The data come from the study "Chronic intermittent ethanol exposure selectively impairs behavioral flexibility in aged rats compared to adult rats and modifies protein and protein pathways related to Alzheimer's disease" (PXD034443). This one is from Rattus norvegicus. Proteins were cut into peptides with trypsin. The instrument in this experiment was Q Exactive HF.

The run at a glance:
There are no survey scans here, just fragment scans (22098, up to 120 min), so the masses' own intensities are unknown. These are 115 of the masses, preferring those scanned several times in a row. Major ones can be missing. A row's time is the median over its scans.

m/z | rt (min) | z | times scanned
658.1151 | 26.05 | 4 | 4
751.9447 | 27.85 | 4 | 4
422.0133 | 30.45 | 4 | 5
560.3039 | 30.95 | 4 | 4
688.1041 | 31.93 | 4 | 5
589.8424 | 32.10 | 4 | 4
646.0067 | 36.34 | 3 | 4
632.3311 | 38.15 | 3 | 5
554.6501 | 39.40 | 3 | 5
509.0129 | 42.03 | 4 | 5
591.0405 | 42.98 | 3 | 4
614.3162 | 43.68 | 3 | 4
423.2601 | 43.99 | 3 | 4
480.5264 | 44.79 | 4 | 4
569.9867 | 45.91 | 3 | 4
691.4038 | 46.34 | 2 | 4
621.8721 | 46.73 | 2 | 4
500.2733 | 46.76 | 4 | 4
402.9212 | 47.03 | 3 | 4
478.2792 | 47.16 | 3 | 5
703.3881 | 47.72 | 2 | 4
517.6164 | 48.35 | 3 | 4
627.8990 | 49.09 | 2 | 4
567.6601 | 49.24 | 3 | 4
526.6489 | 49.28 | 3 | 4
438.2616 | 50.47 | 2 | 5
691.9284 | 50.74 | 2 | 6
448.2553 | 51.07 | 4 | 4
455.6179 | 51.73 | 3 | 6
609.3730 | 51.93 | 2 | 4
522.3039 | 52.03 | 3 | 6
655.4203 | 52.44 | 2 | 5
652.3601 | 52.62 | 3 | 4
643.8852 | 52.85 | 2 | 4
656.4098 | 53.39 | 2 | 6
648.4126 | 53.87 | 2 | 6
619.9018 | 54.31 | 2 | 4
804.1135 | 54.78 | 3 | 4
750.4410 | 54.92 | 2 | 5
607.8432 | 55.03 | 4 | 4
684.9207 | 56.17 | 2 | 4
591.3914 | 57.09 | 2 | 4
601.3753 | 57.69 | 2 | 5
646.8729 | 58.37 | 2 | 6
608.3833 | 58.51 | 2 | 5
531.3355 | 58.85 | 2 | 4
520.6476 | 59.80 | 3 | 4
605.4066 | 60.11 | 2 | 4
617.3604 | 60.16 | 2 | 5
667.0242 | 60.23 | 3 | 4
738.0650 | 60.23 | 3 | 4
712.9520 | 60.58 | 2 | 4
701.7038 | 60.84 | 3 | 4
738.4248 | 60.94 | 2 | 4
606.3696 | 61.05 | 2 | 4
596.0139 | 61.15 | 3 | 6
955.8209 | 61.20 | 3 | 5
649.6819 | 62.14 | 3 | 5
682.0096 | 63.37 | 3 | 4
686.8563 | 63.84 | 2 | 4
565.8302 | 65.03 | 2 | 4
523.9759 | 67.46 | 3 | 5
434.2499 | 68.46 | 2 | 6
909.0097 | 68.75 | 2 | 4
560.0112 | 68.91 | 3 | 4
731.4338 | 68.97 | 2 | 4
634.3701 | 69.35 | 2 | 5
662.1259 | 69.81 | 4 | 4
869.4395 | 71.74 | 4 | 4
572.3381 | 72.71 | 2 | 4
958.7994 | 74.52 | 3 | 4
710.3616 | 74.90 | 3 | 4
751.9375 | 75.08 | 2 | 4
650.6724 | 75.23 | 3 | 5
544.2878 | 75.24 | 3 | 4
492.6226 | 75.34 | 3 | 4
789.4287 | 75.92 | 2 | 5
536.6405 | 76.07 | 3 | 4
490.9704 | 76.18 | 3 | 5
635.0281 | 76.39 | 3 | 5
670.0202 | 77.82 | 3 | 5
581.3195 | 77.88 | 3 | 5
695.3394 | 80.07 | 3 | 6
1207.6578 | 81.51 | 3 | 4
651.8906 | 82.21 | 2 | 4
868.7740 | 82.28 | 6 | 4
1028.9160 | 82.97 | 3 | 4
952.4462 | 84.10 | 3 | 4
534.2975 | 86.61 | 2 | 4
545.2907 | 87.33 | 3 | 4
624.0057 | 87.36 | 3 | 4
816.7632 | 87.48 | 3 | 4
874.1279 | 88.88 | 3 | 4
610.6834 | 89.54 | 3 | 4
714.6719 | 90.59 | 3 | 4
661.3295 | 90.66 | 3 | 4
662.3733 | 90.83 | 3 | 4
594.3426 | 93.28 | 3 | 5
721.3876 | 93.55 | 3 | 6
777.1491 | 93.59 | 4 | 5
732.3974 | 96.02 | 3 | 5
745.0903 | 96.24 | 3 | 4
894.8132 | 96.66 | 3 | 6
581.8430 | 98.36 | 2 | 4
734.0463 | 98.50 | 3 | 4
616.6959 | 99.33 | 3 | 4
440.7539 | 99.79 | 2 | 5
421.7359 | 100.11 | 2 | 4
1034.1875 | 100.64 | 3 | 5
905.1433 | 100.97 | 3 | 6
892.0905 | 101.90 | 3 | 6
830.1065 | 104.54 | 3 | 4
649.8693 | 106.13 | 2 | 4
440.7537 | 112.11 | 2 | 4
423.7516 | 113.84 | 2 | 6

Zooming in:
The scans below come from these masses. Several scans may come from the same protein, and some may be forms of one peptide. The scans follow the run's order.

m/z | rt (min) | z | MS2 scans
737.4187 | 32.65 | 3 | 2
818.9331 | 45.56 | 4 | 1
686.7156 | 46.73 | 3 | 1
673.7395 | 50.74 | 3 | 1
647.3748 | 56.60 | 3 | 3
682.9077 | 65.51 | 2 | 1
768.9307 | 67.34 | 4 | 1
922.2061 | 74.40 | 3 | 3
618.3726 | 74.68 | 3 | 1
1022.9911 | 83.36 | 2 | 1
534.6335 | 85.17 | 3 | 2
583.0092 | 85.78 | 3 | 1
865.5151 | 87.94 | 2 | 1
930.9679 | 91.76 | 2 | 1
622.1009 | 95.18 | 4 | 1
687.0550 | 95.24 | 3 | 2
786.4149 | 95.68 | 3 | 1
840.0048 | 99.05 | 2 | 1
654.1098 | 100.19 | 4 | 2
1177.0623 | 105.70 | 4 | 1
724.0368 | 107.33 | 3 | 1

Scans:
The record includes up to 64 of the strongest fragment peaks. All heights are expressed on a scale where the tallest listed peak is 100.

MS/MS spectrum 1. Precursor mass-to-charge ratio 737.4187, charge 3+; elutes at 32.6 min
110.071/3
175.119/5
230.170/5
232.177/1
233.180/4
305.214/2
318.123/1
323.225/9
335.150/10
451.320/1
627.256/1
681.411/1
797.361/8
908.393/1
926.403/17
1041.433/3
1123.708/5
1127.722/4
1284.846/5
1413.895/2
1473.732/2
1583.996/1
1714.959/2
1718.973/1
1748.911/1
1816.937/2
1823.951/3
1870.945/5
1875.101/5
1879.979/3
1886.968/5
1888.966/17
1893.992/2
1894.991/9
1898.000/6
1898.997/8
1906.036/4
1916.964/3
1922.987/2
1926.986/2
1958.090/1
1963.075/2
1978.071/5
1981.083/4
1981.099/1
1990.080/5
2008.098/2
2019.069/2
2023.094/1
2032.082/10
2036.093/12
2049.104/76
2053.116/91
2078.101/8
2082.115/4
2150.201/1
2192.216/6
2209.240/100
Best match: (+304.21)-K(+304.21)K(+304.21)DEGLYEC(+57.02)R
Probability: 0.90
Protein: V-set and transmembrane domain-containing protein 2A (Vstm2a, A6JPX3)
Fragment matches: 926.403 is y7 | 335.150 is y2 | 797.361 is y6 | 175.119 is y1 | 1284.846 is b3 | 1041.433 is y8 | 305.214 is whole tag | 1473.732 is y9 | 1413.895 is b4 | 627.256 is y4 | 1583.996 is b6 | 318.123 is y2-NH3 | 908.393 is y7-H2O

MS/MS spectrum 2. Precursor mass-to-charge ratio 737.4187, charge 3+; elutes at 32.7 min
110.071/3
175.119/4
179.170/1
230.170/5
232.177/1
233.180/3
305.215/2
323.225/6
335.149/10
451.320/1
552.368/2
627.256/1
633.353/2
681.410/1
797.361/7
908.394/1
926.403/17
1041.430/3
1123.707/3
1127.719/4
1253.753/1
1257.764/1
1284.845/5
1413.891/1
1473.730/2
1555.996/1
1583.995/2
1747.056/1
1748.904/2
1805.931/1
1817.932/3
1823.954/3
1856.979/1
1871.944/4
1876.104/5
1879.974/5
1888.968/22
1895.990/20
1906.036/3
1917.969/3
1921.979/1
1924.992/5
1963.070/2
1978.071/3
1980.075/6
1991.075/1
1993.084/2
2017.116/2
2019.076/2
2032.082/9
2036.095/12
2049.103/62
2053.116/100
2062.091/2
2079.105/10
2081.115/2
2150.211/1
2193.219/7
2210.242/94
Same precursor as scan 1 and at about the same time. Recurring here: scan 1's b6, y1, y2, y4, y6, y7, y8 and y9.
Best match: (+304.21)-K(+304.21)K(+304.21)DEGLYEC(+57.02)R
Probability: 0.99
Protein: V-set and transmembrane domain-containing protein 2A (Vstm2a, A6JPX3)
Fragment matches: 2210.242 is prec | 926.403 is y7 | 335.149 is y2 | 797.361 is y6 | 1284.845 is b3 | 1876.104 is b8 | 175.119 is y1 | 1041.430 is y8 | 305.215 is whole tag | 1473.730 is y9 | 1583.995 is b6 | 1747.056 is b7 | 1413.891 is b4 | 1555.996 is a6 | 627.256 is y4 | 908.394 is y7-H2O

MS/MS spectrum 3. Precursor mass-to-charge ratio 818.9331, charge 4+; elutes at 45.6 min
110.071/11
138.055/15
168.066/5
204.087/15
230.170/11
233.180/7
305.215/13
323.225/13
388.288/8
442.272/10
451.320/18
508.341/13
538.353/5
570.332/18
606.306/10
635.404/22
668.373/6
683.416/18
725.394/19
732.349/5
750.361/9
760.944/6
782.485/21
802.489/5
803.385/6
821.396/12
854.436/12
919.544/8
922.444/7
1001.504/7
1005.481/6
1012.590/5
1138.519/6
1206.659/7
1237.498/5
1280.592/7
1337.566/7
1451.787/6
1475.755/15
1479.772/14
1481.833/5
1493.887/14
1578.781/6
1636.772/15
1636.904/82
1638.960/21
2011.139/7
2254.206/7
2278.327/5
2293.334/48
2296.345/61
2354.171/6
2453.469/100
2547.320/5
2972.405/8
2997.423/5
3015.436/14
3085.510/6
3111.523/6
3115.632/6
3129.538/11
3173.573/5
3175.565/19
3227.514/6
Best match: (+304.21)-HQLVHTGEK(+304.21)PFQC(+57.02)TFEGC(+57.02)GK(+304.21)
Probability: 0.99
Protein: Transcription factor YY2 (Yy1, Q8CHJ4)
Fragment matches: 782.485 is b4 | 1638.960 is b9 | 725.394 is y4 | 451.320 is y1 | 683.416 is b3 | 570.332 is b2 | 305.215 is whole tag | 508.341 is y2 | 854.436 is y5 | 110.071 is imm H | 442.272 is b1 | 919.544 is b5 | 2254.206 is b14-H2O | 1001.504 is y6 | 2011.139 is b12 | 1206.659 is b8 | 668.373 is y3 | 2354.171 is y15

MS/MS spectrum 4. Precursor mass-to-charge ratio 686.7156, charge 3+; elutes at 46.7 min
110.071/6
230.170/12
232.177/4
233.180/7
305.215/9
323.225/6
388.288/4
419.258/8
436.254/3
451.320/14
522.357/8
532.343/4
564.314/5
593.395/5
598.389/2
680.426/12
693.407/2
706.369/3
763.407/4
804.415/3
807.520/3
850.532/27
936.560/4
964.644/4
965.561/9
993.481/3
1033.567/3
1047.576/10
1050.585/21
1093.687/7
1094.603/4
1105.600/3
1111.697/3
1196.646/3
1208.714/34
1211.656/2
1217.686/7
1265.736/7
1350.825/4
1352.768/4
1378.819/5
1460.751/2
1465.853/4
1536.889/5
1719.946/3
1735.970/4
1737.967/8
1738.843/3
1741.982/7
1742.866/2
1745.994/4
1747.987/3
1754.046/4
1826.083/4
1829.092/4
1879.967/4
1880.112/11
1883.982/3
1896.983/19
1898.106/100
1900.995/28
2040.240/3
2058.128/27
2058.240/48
Best match: no reliable match
Seems to contain ions of: (+304.21)-NLK(+304.21)EDGISAAK(+304.21) (3+, m/z 686.75): 451.320 is y1 | 522.357 is y2 | 532.343 is b2 | 593.395 is y3 | 680.426 is y4 | 850.532 is y6 | 964.644 is b3 | 965.561 is y7 | 1093.687 is b4 | 1094.603 is y8 | 1208.714 is b5 | 1265.736 is b6 | 1378.819 is b7 | 1465.853 is b8 | 1536.889 is b9

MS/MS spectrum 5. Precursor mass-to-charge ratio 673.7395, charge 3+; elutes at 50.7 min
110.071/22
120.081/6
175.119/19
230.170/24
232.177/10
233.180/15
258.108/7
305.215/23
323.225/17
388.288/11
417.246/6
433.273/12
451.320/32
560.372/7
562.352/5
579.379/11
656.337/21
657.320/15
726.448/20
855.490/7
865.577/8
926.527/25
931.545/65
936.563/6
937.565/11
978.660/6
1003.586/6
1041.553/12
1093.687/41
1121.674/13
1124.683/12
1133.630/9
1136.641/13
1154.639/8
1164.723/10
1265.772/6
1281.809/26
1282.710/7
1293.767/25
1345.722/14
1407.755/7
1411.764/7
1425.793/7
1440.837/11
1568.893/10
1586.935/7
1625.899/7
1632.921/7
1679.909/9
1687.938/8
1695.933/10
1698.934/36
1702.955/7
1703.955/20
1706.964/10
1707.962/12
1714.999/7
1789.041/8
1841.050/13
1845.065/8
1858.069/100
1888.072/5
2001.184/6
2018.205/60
Best match: (+304.21)-QK(+304.21)LDAEFQK(+304.21)
Probability: 0.99
Protein: Prkr interacting protein 1 (IL11 inducible) (Prkrip1, A0A8I5ZUA4)
Fragment matches: 1093.687 is b4 | 451.320 is y1 | 926.527 is y5 | 1293.767 is b6 | 305.215 is whole tag | 726.448 is y3 | 433.273 is b1 | 1041.553 is y6 | 1440.837 is b7 | 579.379 is y2 | 1568.893 is b8 | 1164.723 is b5 | 865.577 is b2 | 1154.639 is y7 | 855.490 is y4 | 1586.935 is y8 | 978.660 is b3 | 120.081 is imm F | 1265.772 is a6 | 562.352 is y2-NH3

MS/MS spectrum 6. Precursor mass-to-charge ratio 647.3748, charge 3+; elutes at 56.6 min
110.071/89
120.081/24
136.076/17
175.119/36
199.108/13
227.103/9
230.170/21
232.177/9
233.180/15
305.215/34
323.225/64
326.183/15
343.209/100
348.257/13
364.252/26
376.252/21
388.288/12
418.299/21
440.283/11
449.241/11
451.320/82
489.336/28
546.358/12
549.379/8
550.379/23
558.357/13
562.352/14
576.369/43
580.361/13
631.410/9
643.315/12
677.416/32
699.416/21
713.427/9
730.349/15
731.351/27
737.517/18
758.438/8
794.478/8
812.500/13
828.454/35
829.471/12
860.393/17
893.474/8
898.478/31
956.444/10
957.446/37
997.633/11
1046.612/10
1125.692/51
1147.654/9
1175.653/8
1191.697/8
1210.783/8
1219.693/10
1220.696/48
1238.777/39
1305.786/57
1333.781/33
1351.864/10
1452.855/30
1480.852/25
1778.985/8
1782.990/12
Best match: none found

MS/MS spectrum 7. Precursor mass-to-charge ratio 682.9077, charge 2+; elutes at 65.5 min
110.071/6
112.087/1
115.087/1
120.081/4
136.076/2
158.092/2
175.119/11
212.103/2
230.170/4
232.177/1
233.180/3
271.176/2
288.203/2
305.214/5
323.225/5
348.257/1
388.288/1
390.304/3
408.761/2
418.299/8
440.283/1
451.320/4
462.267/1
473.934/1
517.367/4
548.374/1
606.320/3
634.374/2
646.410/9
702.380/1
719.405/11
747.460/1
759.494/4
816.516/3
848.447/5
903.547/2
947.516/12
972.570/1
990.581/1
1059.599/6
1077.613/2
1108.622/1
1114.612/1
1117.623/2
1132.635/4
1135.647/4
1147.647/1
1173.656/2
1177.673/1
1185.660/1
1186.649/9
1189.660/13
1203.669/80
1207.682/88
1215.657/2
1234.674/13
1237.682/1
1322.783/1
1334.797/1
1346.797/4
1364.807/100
Best match: (+304.21)-LVELGSSSLR
Probability: 0.99
Protein: Leucine-rich repeat and fibronectin type-III domain-containing protein 4 (Lrfn4, D4ABX8)
Fragment matches: 1364.807 is prec | 947.516 is y9 | 719.405 is y7 | 175.119 is y1 | 646.410 is b3 | 418.299 is b1 | 1059.599 is b8-H2O | 848.447 is y8 | 305.214 is whole tag | 517.367 is b2 | 759.494 is b4 | 390.304 is a1 | 816.516 is b5 | 606.320 is y6 | 903.547 is b6 | 158.092 is y1-NH3 | 1077.613 is b8 | 288.203 is y2 | 271.176 is y2-NH3 | 972.570 is b7-H2O | 990.581 is b7 | 112.087 is imm R-NH3 | 702.380 is y7-NH3 | 462.267 is y4

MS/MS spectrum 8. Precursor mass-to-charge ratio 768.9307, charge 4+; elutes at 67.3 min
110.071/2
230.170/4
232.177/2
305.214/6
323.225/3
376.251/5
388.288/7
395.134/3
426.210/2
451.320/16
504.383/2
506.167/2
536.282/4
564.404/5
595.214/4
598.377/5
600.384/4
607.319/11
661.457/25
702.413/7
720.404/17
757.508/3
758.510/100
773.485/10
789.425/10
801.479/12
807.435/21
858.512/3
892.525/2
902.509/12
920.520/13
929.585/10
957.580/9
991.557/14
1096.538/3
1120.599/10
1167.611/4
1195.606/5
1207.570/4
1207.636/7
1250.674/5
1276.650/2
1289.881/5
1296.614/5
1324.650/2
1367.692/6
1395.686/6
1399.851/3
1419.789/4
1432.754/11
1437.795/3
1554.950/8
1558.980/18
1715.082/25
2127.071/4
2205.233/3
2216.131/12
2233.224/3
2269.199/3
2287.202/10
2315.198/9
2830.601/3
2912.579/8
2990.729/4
Best match: (+304.21)-AC(+57.02)ALSIAESC(+47.98)RPGDK(+304.21)VPPIK(+304.21)
Probability: 0.85
Protein: Succinate dehydrogenase [ubiquinone] flavoprotein subunit, mitochondrial (Sdha, Q920L2)
Fragment matches: 758.510 is y4 | 661.457 is y3 | 1715.082 is y10 | 807.435 is b5 | 1558.980 is y9 | 720.404 is b4 | 451.320 is y1 | 991.557 is b7 | 920.520 is b6 | 902.509 is b6-H2O | 801.479 is PGDK(+304.21)V internal | 2216.131 is b15 | 607.319 is b3 | 2287.202 is a16 | 1120.599 is b8 | 789.425 is b5-H2O | 2315.198 is b16 | 1207.636 is b9 | 702.413 is PGDK(+304.21) internal | 305.214 is whole tag | 376.251 is b1 | 1289.881 is y6 | 564.404 is y2 | 536.282 is b2 | 395.134 is SC(+47.98)R internal | 426.210 is RPGD internal | 892.525 is a6

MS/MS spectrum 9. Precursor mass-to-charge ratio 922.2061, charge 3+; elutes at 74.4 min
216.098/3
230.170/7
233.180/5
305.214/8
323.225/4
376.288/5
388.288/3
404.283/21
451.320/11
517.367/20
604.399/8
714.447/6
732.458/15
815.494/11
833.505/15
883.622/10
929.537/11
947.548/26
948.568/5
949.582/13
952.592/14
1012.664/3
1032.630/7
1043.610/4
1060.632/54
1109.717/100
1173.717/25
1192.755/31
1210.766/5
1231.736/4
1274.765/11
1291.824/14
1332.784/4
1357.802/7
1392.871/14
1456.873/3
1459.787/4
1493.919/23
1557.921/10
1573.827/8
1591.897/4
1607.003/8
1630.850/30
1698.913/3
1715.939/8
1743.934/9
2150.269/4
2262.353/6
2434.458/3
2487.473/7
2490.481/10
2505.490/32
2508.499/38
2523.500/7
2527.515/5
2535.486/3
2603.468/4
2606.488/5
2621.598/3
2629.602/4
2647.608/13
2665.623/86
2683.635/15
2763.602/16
Best match: (+304.21)-VISQTNLITTVT(+79.97)PEK(+304.21)K(+304.21)
Probability: 0.85
Other candidates: (+304.21)-VISQTNLITT(+79.97)VTPEK(+304.21)K(+304.21) (0.10)
These differ only in where the modification sits.
Protein: Erythrocyte membrane protein band 4.1-like 3 (Epb41l3, A6KF70)
Fragment matches for the first candidate: 1109.717 is y4 | 1060.632 is b7 | 1192.755 is y5-H3PO4 | 947.548 is b6 | 1173.717 is b8 | 1493.919 is y8-H3PO4 | 404.283 is b1 | 517.367 is b2 | 732.458 is b4 | 833.505 is b5 | 1291.824 is y6-H3PO4 | 1392.871 is y7-H3PO4 | 1274.765 is b9 | 451.320 is y1 | 815.494 is b5-H2O | 929.537 is b6-H2O | 883.622 is y2 | 1557.921 is b12-H3PO4 | 1607.003 is y9-H3PO4 | 604.399 is b3 | 305.214 is whole tag | 1357.802 is b10-H2O | 714.447 is b4-H2O | 376.288 is a1 | 1043.610 is b7-NH3 | 1591.897 is y8 | 2150.269 is y14-H3PO4 | 1456.873 is b11-H2O | 1012.664 is y3 | 216.098 is SQ internal

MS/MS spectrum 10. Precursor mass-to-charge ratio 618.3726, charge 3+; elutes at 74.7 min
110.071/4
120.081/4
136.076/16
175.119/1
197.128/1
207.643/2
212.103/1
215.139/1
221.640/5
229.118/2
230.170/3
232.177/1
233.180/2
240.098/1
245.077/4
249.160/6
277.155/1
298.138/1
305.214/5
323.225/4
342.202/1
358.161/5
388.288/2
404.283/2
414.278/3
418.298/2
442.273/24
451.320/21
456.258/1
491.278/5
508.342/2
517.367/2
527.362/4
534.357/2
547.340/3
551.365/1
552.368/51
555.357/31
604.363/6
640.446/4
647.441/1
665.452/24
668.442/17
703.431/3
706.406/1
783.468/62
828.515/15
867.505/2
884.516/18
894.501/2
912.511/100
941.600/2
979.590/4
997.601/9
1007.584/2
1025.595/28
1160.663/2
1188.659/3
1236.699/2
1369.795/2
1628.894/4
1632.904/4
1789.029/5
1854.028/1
Best match: (+304.21)-HLLDELYITK(+304.21)
Probability: 0.99
Protein: DDHD domain containing 1 (Ddhd1, A0A8I5ZSB2)
Fragment matches: 912.511 is b5 | 783.468 is b4 | 552.368 is y2 | 555.357 is b2 | 1025.595 is b6 | 665.452 is y3 | 442.273 is b1 | 451.320 is y1 | 884.516 is a5 | 668.442 is b3 | 136.076 is imm Y | 828.515 is y4 | 997.601 is a6 | 249.160 is LY-CO internal | 358.161 is LDE internal | 305.214 is whole tag | 221.640 is b1 2+ | 640.446 is a3 | 527.362 is a2 | 110.071 is imm H | 245.077 is DE internal | 1188.659 is b7 | 414.278 is a1 | 1007.584 is b6-H2O | 1160.663 is a7 | 894.501 is b5-H2O | 229.118 is LD internal | 941.600 is y5 | 534.357 is y2-H2O | 277.155 is LY internal | 215.139 is IT internal | 342.202 is LLD internal | 197.128 is IT-H2O internal | 647.441 is y3-H2O

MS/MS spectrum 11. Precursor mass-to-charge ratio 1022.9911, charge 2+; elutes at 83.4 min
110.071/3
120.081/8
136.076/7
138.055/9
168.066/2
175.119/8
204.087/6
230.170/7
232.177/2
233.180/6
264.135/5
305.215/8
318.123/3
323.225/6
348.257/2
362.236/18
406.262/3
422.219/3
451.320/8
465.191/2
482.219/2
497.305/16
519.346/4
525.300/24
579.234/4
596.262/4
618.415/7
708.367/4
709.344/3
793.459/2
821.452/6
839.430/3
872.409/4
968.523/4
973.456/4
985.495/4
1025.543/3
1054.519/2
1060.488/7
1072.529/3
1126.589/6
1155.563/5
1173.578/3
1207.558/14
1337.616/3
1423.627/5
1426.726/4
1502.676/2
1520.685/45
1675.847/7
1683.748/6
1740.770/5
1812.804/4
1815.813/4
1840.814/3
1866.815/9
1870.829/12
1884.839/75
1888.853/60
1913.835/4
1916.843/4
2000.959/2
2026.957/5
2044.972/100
Best match: (+304.21)-GYPSEFSTYLNFC(+57.02)R
Probability: 0.99
Protein: non-specific serine/threonine protein kinase (Csnk1e, Q99PS2)
Fragment matches: 2044.972 is prec | 1520.685 is y12 | 525.300 is b2 | 362.236 is b1 | 497.305 is a2 | 1207.558 is y9 | 305.215 is whole tag | 175.119 is y1 | 120.081 is imm F | 136.076 is imm Y | 1060.488 is y8 | 1683.748 is y13 | 1423.627 is y11 | 1155.563 is b8-H2O | 985.495 is b6 | 872.409 is y6 | 596.262 is y4 | 579.234 is y4-NH3 | 973.456 is y7 | 1173.578 is b8 | 709.344 is y5 | 318.123 is y2-NH3 | 1072.529 is b7 | 482.219 is y3 | 1502.676 is y12-H2O | 465.191 is y3-NH3 | 1054.519 is b7-H2O

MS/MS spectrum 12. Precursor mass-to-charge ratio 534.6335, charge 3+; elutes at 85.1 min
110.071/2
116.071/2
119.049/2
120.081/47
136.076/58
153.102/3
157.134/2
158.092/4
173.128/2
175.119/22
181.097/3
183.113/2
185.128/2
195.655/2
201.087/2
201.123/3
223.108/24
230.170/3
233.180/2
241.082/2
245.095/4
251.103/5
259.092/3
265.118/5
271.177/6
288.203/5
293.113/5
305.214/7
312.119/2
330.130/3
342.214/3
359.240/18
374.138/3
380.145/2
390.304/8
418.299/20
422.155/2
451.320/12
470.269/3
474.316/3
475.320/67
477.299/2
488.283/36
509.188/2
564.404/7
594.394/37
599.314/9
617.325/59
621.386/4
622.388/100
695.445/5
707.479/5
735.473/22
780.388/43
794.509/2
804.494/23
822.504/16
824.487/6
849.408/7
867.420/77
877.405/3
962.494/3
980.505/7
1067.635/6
Best match: (+304.21)-IGFLSYEEALR
Probability: 0.99
Protein: Ubiquitin carboxyl-terminal hydrolase 32 (Usp32, A0A8I6A5X2)
Fragment matches: 622.388 is b3 | 867.420 is y7 | 475.320 is b2 | 617.325 is y5 | 136.076 is imm Y | 120.081 is imm F | 780.388 is y6 | 594.394 is a3 | 488.283 is y4 | 223.108 is SY-CO internal | 804.494 is b5-H2O | 175.119 is y1 | 735.473 is b4 | 418.299 is b1 | 359.240 is y3 | 822.504 is b5 | 599.314 is y5-H2O | 390.304 is a1 | 849.408 is y7-H2O | 980.505 is y8 | 305.214 is whole tag | 271.177 is y2-NH3 | 265.118 is YE-CO internal | 707.479 is a4 | 293.113 is YE internal | 288.203 is y2 | 251.103 is SY internal | 158.092 is y1-NH3 | 330.130 is EEA internal | 342.214 is y3-NH3 | 259.092 is EE internal | 470.269 is y4-H2O | 962.494 is y8-H2O | 201.123 is LS internal | 312.119 is EEA-H2O internal | 241.082 is EE-H2O internal | 380.145 is SYE internal | 794.509 is a5 | 173.128 is LS-CO internal | 157.134 is AL-CO internal | 183.113 is LS-H2O internal | 422.155 is YEE internal | 509.188 is SYEE internal | 201.087 is EA internal | 185.128 is AL internal

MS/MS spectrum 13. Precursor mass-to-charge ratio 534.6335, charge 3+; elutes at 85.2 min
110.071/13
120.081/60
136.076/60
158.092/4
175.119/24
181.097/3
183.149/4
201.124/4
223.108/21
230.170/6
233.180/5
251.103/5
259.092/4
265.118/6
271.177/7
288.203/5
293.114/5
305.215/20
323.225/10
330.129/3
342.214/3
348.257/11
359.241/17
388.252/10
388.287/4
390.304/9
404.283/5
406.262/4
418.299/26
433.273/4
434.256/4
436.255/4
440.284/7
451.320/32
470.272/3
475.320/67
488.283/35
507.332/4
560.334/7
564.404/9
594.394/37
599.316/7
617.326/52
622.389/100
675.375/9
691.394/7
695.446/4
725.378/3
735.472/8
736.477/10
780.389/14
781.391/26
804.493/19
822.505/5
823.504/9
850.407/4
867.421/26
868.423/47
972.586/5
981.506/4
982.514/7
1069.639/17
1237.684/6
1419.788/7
The same precursor as scan 12 and at about the same time. Shared peaks include scan 12's b5, y1, y2, y3, y4, y5, y6 and y7.
Best match: (+304.21)-IGFLSYEEALR
Probability: 0.99
Protein: Ubiquitin carboxyl-terminal hydrolase 32 (Usp32, A0A8I6A5X2)
Fragment matches: 622.389 is b3 | 475.320 is b2 | 120.081 is imm F | 136.076 is imm Y | 617.326 is y5 | 594.394 is a3 | 488.283 is y4 | 867.421 is y7 | 418.299 is b1 | 175.119 is y1 | 223.108 is SY-CO internal | 305.215 is whole tag | 804.493 is b5-H2O | 359.241 is y3 | 780.389 is y6 | 390.304 is a1 | 735.472 is b4 | 599.316 is y5-H2O | 271.177 is y2-NH3 | 265.118 is YE-CO internal | 288.203 is y2 | 822.505 is b5 | 251.103 is SY internal | 293.114 is YE internal | 158.092 is y1-NH3 | 259.092 is EE internal | 201.124 is LS internal | 330.129 is EEA internal | 342.214 is y3-NH3 | 470.272 is y4-H2O

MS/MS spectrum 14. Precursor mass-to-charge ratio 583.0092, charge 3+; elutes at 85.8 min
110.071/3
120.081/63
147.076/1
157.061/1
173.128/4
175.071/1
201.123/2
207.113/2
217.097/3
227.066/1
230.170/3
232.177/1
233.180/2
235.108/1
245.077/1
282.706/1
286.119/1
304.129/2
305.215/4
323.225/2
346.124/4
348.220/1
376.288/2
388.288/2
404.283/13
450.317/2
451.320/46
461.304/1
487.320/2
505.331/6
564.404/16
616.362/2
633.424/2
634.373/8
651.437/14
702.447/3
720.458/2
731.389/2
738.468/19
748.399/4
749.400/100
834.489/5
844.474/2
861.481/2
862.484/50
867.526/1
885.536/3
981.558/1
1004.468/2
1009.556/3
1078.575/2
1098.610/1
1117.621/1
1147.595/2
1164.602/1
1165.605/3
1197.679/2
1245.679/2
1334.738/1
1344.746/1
Best match: (+304.21)-VTEDLFSSLK(+304.21)
Probability: 0.99
Protein: NCK associated protein 1 like (Nckap1l, A0ABK0L3V1)
Fragment matches: 749.400 is b4 | 120.081 is imm F | 862.484 is b5 | 451.320 is y1 | 738.468 is y4 | 564.404 is y2 | 651.437 is y3 | 404.283 is b1 | 634.373 is b3 | 505.331 is b2 | 834.489 is a5 | 173.128 is SL-CO internal | 305.215 is whole tag | 346.124 is TED internal | 1009.556 is b6 | 885.536 is y5 | 217.097 is FS-H2O internal | 1165.605 is b8-H2O | 720.458 is y4-H2O | 616.362 is b3-H2O | 201.123 is SL internal | 376.288 is a1 | 207.113 is FS-CO internal | 731.389 is b4-H2O | 1078.575 is b7-H2O | 487.320 is b2-H2O | 633.424 is y3-H2O | 844.474 is b5-H2O | 245.077 is ED internal | 282.706 is y2 2+ | 235.108 is FS internal | 147.076 is SS-CO internal | 981.558 is a6 | 175.071 is SS internal | 867.526 is y5-H2O | 157.061 is SS-H2O internal | 227.066 is ED-H2O internal

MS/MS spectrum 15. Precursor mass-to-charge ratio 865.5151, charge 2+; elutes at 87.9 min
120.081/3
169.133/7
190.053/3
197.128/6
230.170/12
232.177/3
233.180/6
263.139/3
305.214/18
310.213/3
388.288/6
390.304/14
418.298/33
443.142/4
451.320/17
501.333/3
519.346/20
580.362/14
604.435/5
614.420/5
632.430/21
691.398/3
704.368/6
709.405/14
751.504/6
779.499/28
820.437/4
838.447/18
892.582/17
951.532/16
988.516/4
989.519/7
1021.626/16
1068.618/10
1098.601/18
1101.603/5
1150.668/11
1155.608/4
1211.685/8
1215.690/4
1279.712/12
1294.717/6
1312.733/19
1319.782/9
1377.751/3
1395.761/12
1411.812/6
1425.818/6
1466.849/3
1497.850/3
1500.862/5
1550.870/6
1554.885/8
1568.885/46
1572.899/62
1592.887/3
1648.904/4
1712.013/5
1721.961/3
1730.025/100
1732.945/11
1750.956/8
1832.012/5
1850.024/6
Best match: (+304.21)-ITLFLEEEK(+304.21)
Probability: 0.99
Protein: Anillin, actin binding protein (Anln, A0A8I6AE50)
Fragment matches: 1730.025 is prec | 418.298 is b1 | 779.499 is b4 | 632.430 is b3 | 519.346 is b2 | 1312.733 is y8 | 838.447 is y4 | 1098.601 is y6 | 305.214 is whole tag | 892.582 is b5 | 451.320 is y1 | 951.532 is y5 | 1021.626 is b6 | 709.405 is y3 | 390.304 is a1 | 580.362 is y2 | 1279.712 is b8 | 1150.668 is b7 | 1211.685 is y7 | 1294.717 is y8-H2O | 751.504 is a4 | 614.420 is b3-H2O | 604.435 is a3 | 820.437 is y4-H2O | 691.398 is y3-H2O | 120.081 is imm F | 501.333 is b2-H2O

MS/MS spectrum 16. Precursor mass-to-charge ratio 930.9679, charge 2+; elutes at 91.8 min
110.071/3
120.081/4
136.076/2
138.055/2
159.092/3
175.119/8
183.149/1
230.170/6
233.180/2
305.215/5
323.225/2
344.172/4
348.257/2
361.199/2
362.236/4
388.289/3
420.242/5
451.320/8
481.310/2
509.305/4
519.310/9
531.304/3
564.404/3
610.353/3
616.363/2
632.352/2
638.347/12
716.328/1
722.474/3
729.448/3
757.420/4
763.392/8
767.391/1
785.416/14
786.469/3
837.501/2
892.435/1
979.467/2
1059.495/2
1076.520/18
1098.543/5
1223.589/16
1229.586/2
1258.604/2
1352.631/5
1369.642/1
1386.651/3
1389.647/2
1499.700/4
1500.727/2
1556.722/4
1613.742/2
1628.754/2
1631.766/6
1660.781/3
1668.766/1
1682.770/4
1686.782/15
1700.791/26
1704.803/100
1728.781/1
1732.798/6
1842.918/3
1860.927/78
Best match: (+304.21)-GFEFPSEMTGIWR
Probability: 0.99
Protein: Chloride intracellular channel protein 6 (Clic6, Q811Q2)
Fragment matches: 1860.927 is prec | 1076.520 is y9 | 1223.589 is y10 | 785.416 is b4 | 638.347 is b3 | 763.392 is y6 | 175.119 is y1 | 305.215 is whole tag | 1098.543 is b7 | 1352.631 is y11 | 362.236 is b1 | 757.420 is a4 | 344.172 is y2-NH3 | 120.081 is imm F | 509.305 is b2 | 1499.700 is y12 | 159.092 is imm W | 610.353 is a3 | 531.304 is y4 | 481.310 is a2 | 1500.727 is b11 | 361.199 is y2 | 632.352 is y5 | 1059.495 is y9-NH3 | 979.467 is y8 | 1229.586 is b8 | 892.435 is y7 | 1369.642 is b10-H2O

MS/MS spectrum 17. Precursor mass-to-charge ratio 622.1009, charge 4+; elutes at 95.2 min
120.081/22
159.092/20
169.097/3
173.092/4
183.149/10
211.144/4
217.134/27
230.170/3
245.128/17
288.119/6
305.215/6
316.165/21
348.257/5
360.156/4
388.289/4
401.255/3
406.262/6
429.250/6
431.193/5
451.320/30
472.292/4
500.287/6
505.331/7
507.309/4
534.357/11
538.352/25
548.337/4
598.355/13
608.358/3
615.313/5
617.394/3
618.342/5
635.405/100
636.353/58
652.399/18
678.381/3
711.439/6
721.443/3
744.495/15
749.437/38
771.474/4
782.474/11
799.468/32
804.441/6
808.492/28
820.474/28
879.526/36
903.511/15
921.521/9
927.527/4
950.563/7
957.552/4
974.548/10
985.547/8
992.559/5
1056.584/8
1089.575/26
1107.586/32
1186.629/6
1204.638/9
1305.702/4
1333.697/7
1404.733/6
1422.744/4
Best match: (+304.21)-TTELATADPFALAPFPSK(+304.21)
Probability: 0.99
Protein: AP2-associated protein kinase 1 (Aak1, A0A8I6ALS6)
Fragment matches: 635.405 is y3 | 636.353 is b3 | 749.437 is b4 | 879.526 is y5 | 1107.586 is b8 | 451.320 is y1 | 820.474 is b5 | 217.134 is PF-CO internal | 1089.575 is b8-H2O | 538.352 is y2 | 120.081 is imm F | 316.165 is PFA internal | 245.128 is PF internal | 903.511 is b6-H2O | 782.474 is y4 | 974.548 is b7-H2O | 921.521 is b6 | 1204.638 is b9 | 950.563 is y6 | 1333.697 is b10-H2O | 429.250 is PFAL internal | 406.262 is b1 | 500.287 is PFALA internal | 1186.629 is b9-H2O | 1404.733 is b11-H2O | 288.119 is TAD internal | 305.215 is whole tag | 992.559 is b7 | 431.193 is ADPF internal | 618.342 is b3-H2O | 360.156 is DPF internal | 173.092 is AT internal | 1422.744 is b11 | 507.309 is b2 | 608.358 is a3 | 617.394 is y3-H2O | 721.443 is a4 | 169.097 is AP internal

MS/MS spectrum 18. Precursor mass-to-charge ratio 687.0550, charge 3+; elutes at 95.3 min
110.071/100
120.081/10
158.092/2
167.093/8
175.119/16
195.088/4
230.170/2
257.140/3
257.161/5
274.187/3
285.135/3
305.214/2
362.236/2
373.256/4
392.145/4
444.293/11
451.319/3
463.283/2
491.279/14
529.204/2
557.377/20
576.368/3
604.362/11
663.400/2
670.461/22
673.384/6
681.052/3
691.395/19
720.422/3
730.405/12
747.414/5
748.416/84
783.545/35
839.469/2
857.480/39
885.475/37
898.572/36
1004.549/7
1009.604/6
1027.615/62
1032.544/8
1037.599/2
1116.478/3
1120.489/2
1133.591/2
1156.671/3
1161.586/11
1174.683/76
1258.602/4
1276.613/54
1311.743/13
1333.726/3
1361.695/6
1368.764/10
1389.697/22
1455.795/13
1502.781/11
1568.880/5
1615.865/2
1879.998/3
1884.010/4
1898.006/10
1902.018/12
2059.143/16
Best match: (+304.21)-GELSGHFEDLLLAVVR
Probability: 0.99
Protein: Annexin A3 (Anxa3, P14669)
Fragment matches: 110.071 is imm H | 748.416 is b5 | 1174.683 is y10 | 1027.615 is y9 | 1276.613 is b9 | 857.480 is a6 | 885.475 is b6 | 898.572 is y8 | 783.545 is y7 | 670.461 is y6 | 1389.697 is b10 | 557.377 is y5 | 691.395 is b4 | 175.119 is y1 | 2059.143 is prec | 491.279 is b2 | 1311.743 is y11 | 1455.795 is y13 | 730.405 is b5-H2O | 1161.586 is b8 | 1502.781 is b11 | 444.293 is y4 | 604.362 is b3 | 120.081 is imm F | 1368.764 is y12 | 1032.544 is b7 | 167.093 is GH-CO internal | 1004.549 is a7 | 673.384 is b4-H2O | 1361.695 is a10 | 1009.604 is y9-H2O | 257.161 is y2-NH3 | 1568.880 is y14 | 1258.602 is b9-H2O | 392.145 is FED internal | 195.088 is GH internal | 373.256 is y3 | 285.135 is HF internal | 681.052 is prec-H2O 3+ | 257.140 is HF-CO internal | 720.422 is a5 | 576.368 is a3 | 274.187 is y2 | 1156.671 is y10-H2O | 663.400 is a4 | 1615.865 is b12 | 463.283 is a2 | 362.236 is b1 | 529.204 is HFED internal | 1133.591 is a8 | 158.092 is y1-NH3 | 305.214 is whole tag

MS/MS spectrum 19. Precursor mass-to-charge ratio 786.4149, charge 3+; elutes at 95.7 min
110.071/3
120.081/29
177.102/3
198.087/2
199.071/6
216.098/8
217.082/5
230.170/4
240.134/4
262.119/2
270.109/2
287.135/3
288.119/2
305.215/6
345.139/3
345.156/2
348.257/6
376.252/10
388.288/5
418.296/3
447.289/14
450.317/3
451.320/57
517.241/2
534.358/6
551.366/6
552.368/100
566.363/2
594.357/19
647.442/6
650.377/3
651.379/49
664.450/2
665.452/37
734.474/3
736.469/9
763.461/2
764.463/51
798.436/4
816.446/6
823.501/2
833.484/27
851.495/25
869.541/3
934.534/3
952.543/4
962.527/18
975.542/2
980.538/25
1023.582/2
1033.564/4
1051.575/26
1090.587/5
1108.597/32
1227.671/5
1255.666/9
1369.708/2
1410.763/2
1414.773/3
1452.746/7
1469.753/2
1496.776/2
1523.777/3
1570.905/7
Best match: (+304.21)-AAFGLSEAGFNTAC(+47.98)LTK(+304.21)
Probability: 0.90
Protein: Succinate dehydrogenase [ubiquinone] flavoprotein subunit, mitochondrial (Sdha, Q920L2)
Fragment matches: 552.368 is y2 | 451.320 is y1 | 764.463 is b5 | 651.379 is b4 | 665.452 is y3 | 1108.597 is b9 | 120.081 is imm F | 833.484 is b6-H2O | 1051.575 is b8 | 851.495 is b6 | 980.538 is b7 | 594.357 is b3 | 962.527 is b7-H2O | 447.289 is b2 | 376.252 is b1 | 1255.666 is b10 | 736.469 is a5 | 216.098 is NT internal | 1452.746 is b12-H2O | 816.446 is y4 | 305.215 is whole tag | 534.358 is y2-H2O | 348.257 is a1 | 647.442 is y3-H2O | 199.071 is SE-H2O internal | 217.082 is SE internal | 1227.671 is a10 | 1090.587 is b9-H2O | 952.543 is a7 | 798.436 is y4-H2O | 1033.564 is b8-H2O | 1523.777 is b13-H2O | 345.139 is SEAG internal | 287.135 is NTA internal | 198.087 is NT-H2O internal | 262.119 is FN internal | 270.109 is SEA-H2O internal | 288.119 is SEA internal | 566.363 is a3 | 1369.708 is b11 | 1023.582 is a8 | 823.501 is a6

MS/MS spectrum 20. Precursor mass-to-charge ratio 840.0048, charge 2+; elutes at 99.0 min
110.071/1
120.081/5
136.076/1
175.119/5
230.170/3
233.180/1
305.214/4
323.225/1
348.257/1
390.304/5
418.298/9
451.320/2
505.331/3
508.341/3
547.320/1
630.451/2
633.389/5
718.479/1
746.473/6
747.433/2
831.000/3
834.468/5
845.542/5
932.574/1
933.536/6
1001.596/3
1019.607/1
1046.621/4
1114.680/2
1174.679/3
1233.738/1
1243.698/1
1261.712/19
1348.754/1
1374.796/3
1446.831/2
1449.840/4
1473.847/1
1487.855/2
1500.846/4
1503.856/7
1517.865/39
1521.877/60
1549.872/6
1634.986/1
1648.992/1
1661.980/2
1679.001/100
Best match: (+304.21)-ISQIVSSITASLR
Probability: 0.99
Protein: Tubulin alpha-1B chain (Tuba1b, Q6P9V9) (or a close relative)
Fragment matches: 1679.001 is prec | 1261.712 is y12 | 418.298 is b1 | 746.473 is b4 | 933.536 is y9 | 845.542 is b5 | 633.389 is b3 | 175.119 is y1 | 834.468 is y8 | 390.304 is a1 | 1046.621 is y10 | 305.214 is whole tag | 1174.679 is y11 | 831.000 is prec-H2O 2+ | 1001.596 is b7-H2O | 505.331 is b2 | 1114.680 is b8-H2O | 747.433 is y7 | 1487.855 is b12-NH3 | 1233.738 is b9 | 932.574 is b6 | 1019.607 is b7 | 547.320 is y5 | 1243.698 is y12-H2O | 718.479 is a4

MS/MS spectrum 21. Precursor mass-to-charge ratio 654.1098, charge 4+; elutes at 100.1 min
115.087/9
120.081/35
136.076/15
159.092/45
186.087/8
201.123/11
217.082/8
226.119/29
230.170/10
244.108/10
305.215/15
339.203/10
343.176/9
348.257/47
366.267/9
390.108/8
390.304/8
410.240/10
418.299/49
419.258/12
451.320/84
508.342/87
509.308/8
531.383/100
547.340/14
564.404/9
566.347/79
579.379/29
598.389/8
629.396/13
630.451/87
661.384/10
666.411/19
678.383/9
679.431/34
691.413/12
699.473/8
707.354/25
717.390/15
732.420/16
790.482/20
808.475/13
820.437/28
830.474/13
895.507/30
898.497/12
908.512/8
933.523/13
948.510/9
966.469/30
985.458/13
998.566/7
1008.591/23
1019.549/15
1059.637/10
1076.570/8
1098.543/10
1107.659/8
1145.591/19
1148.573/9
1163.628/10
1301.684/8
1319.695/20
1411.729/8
Best match: (+304.21)-ILVC(+57.02)GGDGSVGWVLSEIDK(+304.21) selected as M+1
Probability: 0.99
Protein: Diacylglycerol kinase (Dgkh, D3ZSZ6)
Fragment matches: 531.383 is b2 | 630.451 is b3 | 451.320 is y1 | 566.347 is y2 | 418.299 is b1 | 159.092 is imm W | 679.431 is y3 | 895.507 is y5 | 1008.591 is y6 | 1319.695 is b11 | 790.482 is b4 | 1145.591 is b9-H2O | 305.215 is whole tag | 1019.549 is b7 | 808.475 is y4 | 201.123 is LS internal | 244.108 is GW internal | 343.176 is VGW internal | 1301.684 is b11-H2O | 217.082 is SE internal | 390.108 is C(+57.02)GGD internal | 1107.659 is y7 | 390.304 is a1 | 1076.570 is b8

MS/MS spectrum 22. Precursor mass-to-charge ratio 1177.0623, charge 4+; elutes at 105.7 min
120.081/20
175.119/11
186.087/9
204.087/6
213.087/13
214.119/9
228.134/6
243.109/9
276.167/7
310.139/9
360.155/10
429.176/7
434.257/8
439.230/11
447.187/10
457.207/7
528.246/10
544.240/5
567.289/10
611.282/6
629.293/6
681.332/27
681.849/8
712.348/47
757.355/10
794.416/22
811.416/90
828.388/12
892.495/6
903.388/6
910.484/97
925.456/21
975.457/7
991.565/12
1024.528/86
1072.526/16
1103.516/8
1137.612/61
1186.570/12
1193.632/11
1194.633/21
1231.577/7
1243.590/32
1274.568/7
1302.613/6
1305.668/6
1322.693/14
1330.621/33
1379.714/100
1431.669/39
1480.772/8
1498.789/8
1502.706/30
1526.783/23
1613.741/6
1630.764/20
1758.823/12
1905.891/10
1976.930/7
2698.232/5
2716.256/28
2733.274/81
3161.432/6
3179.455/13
Best match: (+304.21)-EYDVVNLGQGFPDFSPPDFATQAFQQATSGNFMLNQYTR
Probability: 0.99
Protein: Kynurenine--oxoglutarate transaminase 1 (Kyat1, Q08415)
Fragment matches: 1379.714 is b10 | 910.484 is b5 | 811.416 is b4 | 1024.528 is b6 | 2733.274 is y24 | 1137.612 is b7 | 712.348 is b3 | 1431.669 is y12 | 1330.621 is y11 | 1243.590 is y10 | 1502.706 is y13 | 2716.256 is y24-NH3 | 681.332 is y5 | 1526.783 is b11 | 794.416 is y6 | 1194.633 is b8 | 925.456 is y7 | 1630.764 is y14 | 120.081 is imm F | 1072.526 is y8 | 1322.693 is b9 | 3179.455 is y28 | 213.087 is PD internal | 1758.823 is y15 | 1186.570 is y9 | 175.119 is y1 | 439.230 is y3 | 447.187 is PDFS internal | 1905.891 is y16 | 528.246 is PPDFA internal | 567.289 is y4 | 360.155 is FPD internal | 243.109 is NQ internal | 186.087 is GQ internal | 310.139 is PPD internal | 214.119 is VN internal | 1498.789 is a11 | 1103.516 is y19 2+ | 434.257 is b1 | 276.167 is y2 | 457.207 is PPDF internal | 1976.930 is y17 | 228.134 is NL internal | 1613.741 is y14-NH3 | 1305.668 is b9-NH3 | 3161.432 is y28-H2O | 629.293 is PPDFAT internal | 544.240 is PDFSP internal

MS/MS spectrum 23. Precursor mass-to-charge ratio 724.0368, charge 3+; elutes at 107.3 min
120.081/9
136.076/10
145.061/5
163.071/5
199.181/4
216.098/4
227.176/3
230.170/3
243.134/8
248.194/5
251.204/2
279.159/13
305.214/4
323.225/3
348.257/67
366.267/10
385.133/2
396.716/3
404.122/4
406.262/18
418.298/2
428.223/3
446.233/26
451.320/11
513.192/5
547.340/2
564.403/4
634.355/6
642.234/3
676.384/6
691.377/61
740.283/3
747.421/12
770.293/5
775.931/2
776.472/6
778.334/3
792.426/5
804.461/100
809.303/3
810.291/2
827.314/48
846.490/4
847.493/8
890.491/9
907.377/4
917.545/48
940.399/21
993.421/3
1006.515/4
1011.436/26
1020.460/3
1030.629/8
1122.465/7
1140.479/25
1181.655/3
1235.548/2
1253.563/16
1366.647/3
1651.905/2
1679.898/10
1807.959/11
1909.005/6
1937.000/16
Best match: (+304.21)-TPMGLLLEALGQEQEAGS + a sodium ion in place of a proton (+21.982 Da) (site open)
Probability: 0.90
Protein: PRA1 family protein (Praf2, A0A0G2JTX2)
Fragment matches: 804.461 is b5 | 691.377 is b4 | 827.314 is y8 | 917.545 is b6 | 1011.436 is y10 | 1140.479 is y11 | 940.399 is y9 | 406.262 is b1 | 1253.563 is y12 | 1937.000 is b15 | 1807.959 is b14 | 1679.898 is b13 | 1030.629 is b7 | 243.134 is LE internal | 1122.465 is y11-H2O | 1909.005 is a15 | 776.472 is a5 | 634.355 is b3 | 145.061 is y2-H2O | 163.071 is y2 | 770.293 is y7 | 305.214 is whole tag | 216.098 is y3-H2O | 199.181 is LL-CO internal | 227.176 is LL internal | 809.303 is y8-H2O | 642.234 is y6 | 1366.647 is y13 | 993.421 is y10-H2O | 1651.905 is a13 | 1235.548 is y12-H2O | 810.291 is y8-NH3

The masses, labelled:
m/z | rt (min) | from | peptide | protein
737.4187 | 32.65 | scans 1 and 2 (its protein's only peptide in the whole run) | (+304.21)-K(+304.21)K(+304.21)DEGLYEC(+57.02)R | Vstm2a (rests on one peptide)
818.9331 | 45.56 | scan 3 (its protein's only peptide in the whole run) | (+304.21)-HQLVHTGEK(+304.21)PFQC(+57.02)TFEGC(+57.02)GK(+304.21) | Yy1 (rests on one peptide)
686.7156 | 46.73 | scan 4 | unlabelled | -
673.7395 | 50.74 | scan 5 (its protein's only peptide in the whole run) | (+304.21)-QK(+304.21)LDAEFQK(+304.21) | Prkrip1 (rests on one peptide)
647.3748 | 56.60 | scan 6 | unlabelled | -
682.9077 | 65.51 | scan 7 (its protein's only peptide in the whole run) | (+304.21)-LVELGSSSLR | Lrfn4 (rests on one peptide)
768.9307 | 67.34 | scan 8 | (+304.21)-AC(+57.02)ALSIAESC(+47.98)RPGDK(+304.21)VPPIK(+304.21) | Sdha
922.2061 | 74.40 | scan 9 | (+304.21)-VISQTNLITTVT(+79.97)PEK(+304.21)K(+304.21) (site uncertain) | Epb41l3
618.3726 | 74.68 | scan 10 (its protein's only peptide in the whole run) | (+304.21)-HLLDELYITK(+304.21) | Ddhd1 (rests on one peptide)
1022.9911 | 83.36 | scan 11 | (+304.21)-GYPSEFSTYLNFC(+57.02)R | Csnk1e
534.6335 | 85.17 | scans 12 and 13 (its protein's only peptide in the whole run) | (+304.21)-IGFLSYEEALR | Usp32 (rests on one peptide)
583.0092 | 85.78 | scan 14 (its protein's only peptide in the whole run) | (+304.21)-VTEDLFSSLK(+304.21) | Nckap1l (rests on one peptide)
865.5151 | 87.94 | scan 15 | (+304.21)-ITLFLEEEK(+304.21) | Anln
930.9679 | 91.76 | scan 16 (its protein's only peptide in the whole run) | (+304.21)-GFEFPSEMTGIWR | Clic6 (rests on one peptide)
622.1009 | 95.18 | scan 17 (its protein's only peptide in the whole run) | (+304.21)-TTELATADPFALAPFPSK(+304.21) | Aak1 (rests on one peptide)
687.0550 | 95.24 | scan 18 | (+304.21)-GELSGHFEDLLLAVVR | Anxa3
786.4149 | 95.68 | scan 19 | (+304.21)-AAFGLSEAGFNTAC(+47.98)LTK(+304.21) | Sdha
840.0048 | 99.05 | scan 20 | (+304.21)-ISQIVSSITASLR | Tuba1b (or a close relative)
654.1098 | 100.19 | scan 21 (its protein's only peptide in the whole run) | (+304.21)-ILVC(+57.02)GGDGSVGWVLSEIDK(+304.21) selected as M+1 | Dgkh (rests on one peptide)
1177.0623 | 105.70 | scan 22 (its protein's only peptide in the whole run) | (+304.21)-EYDVVNLGQGFPDFSPPDFATQAFQQATSGNFMLNQYTR | Kyat1 (rests on one peptide)
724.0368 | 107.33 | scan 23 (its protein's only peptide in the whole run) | (+304.21)-TPMGLLLEALGQEQEAGS and a sodium ion in place of a proton (+21.982 Da), position not fixed by the fragments | Praf2 (rests on one peptide)

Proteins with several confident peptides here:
- Scans 8 and 19: 2 peptides of Succinate dehydrogenase [ubiquinone] flavoprotein subunit, mitochondrial (Sdha, Q920L2). These scans cover residues 68-84 and 458-477 of its 656 residues.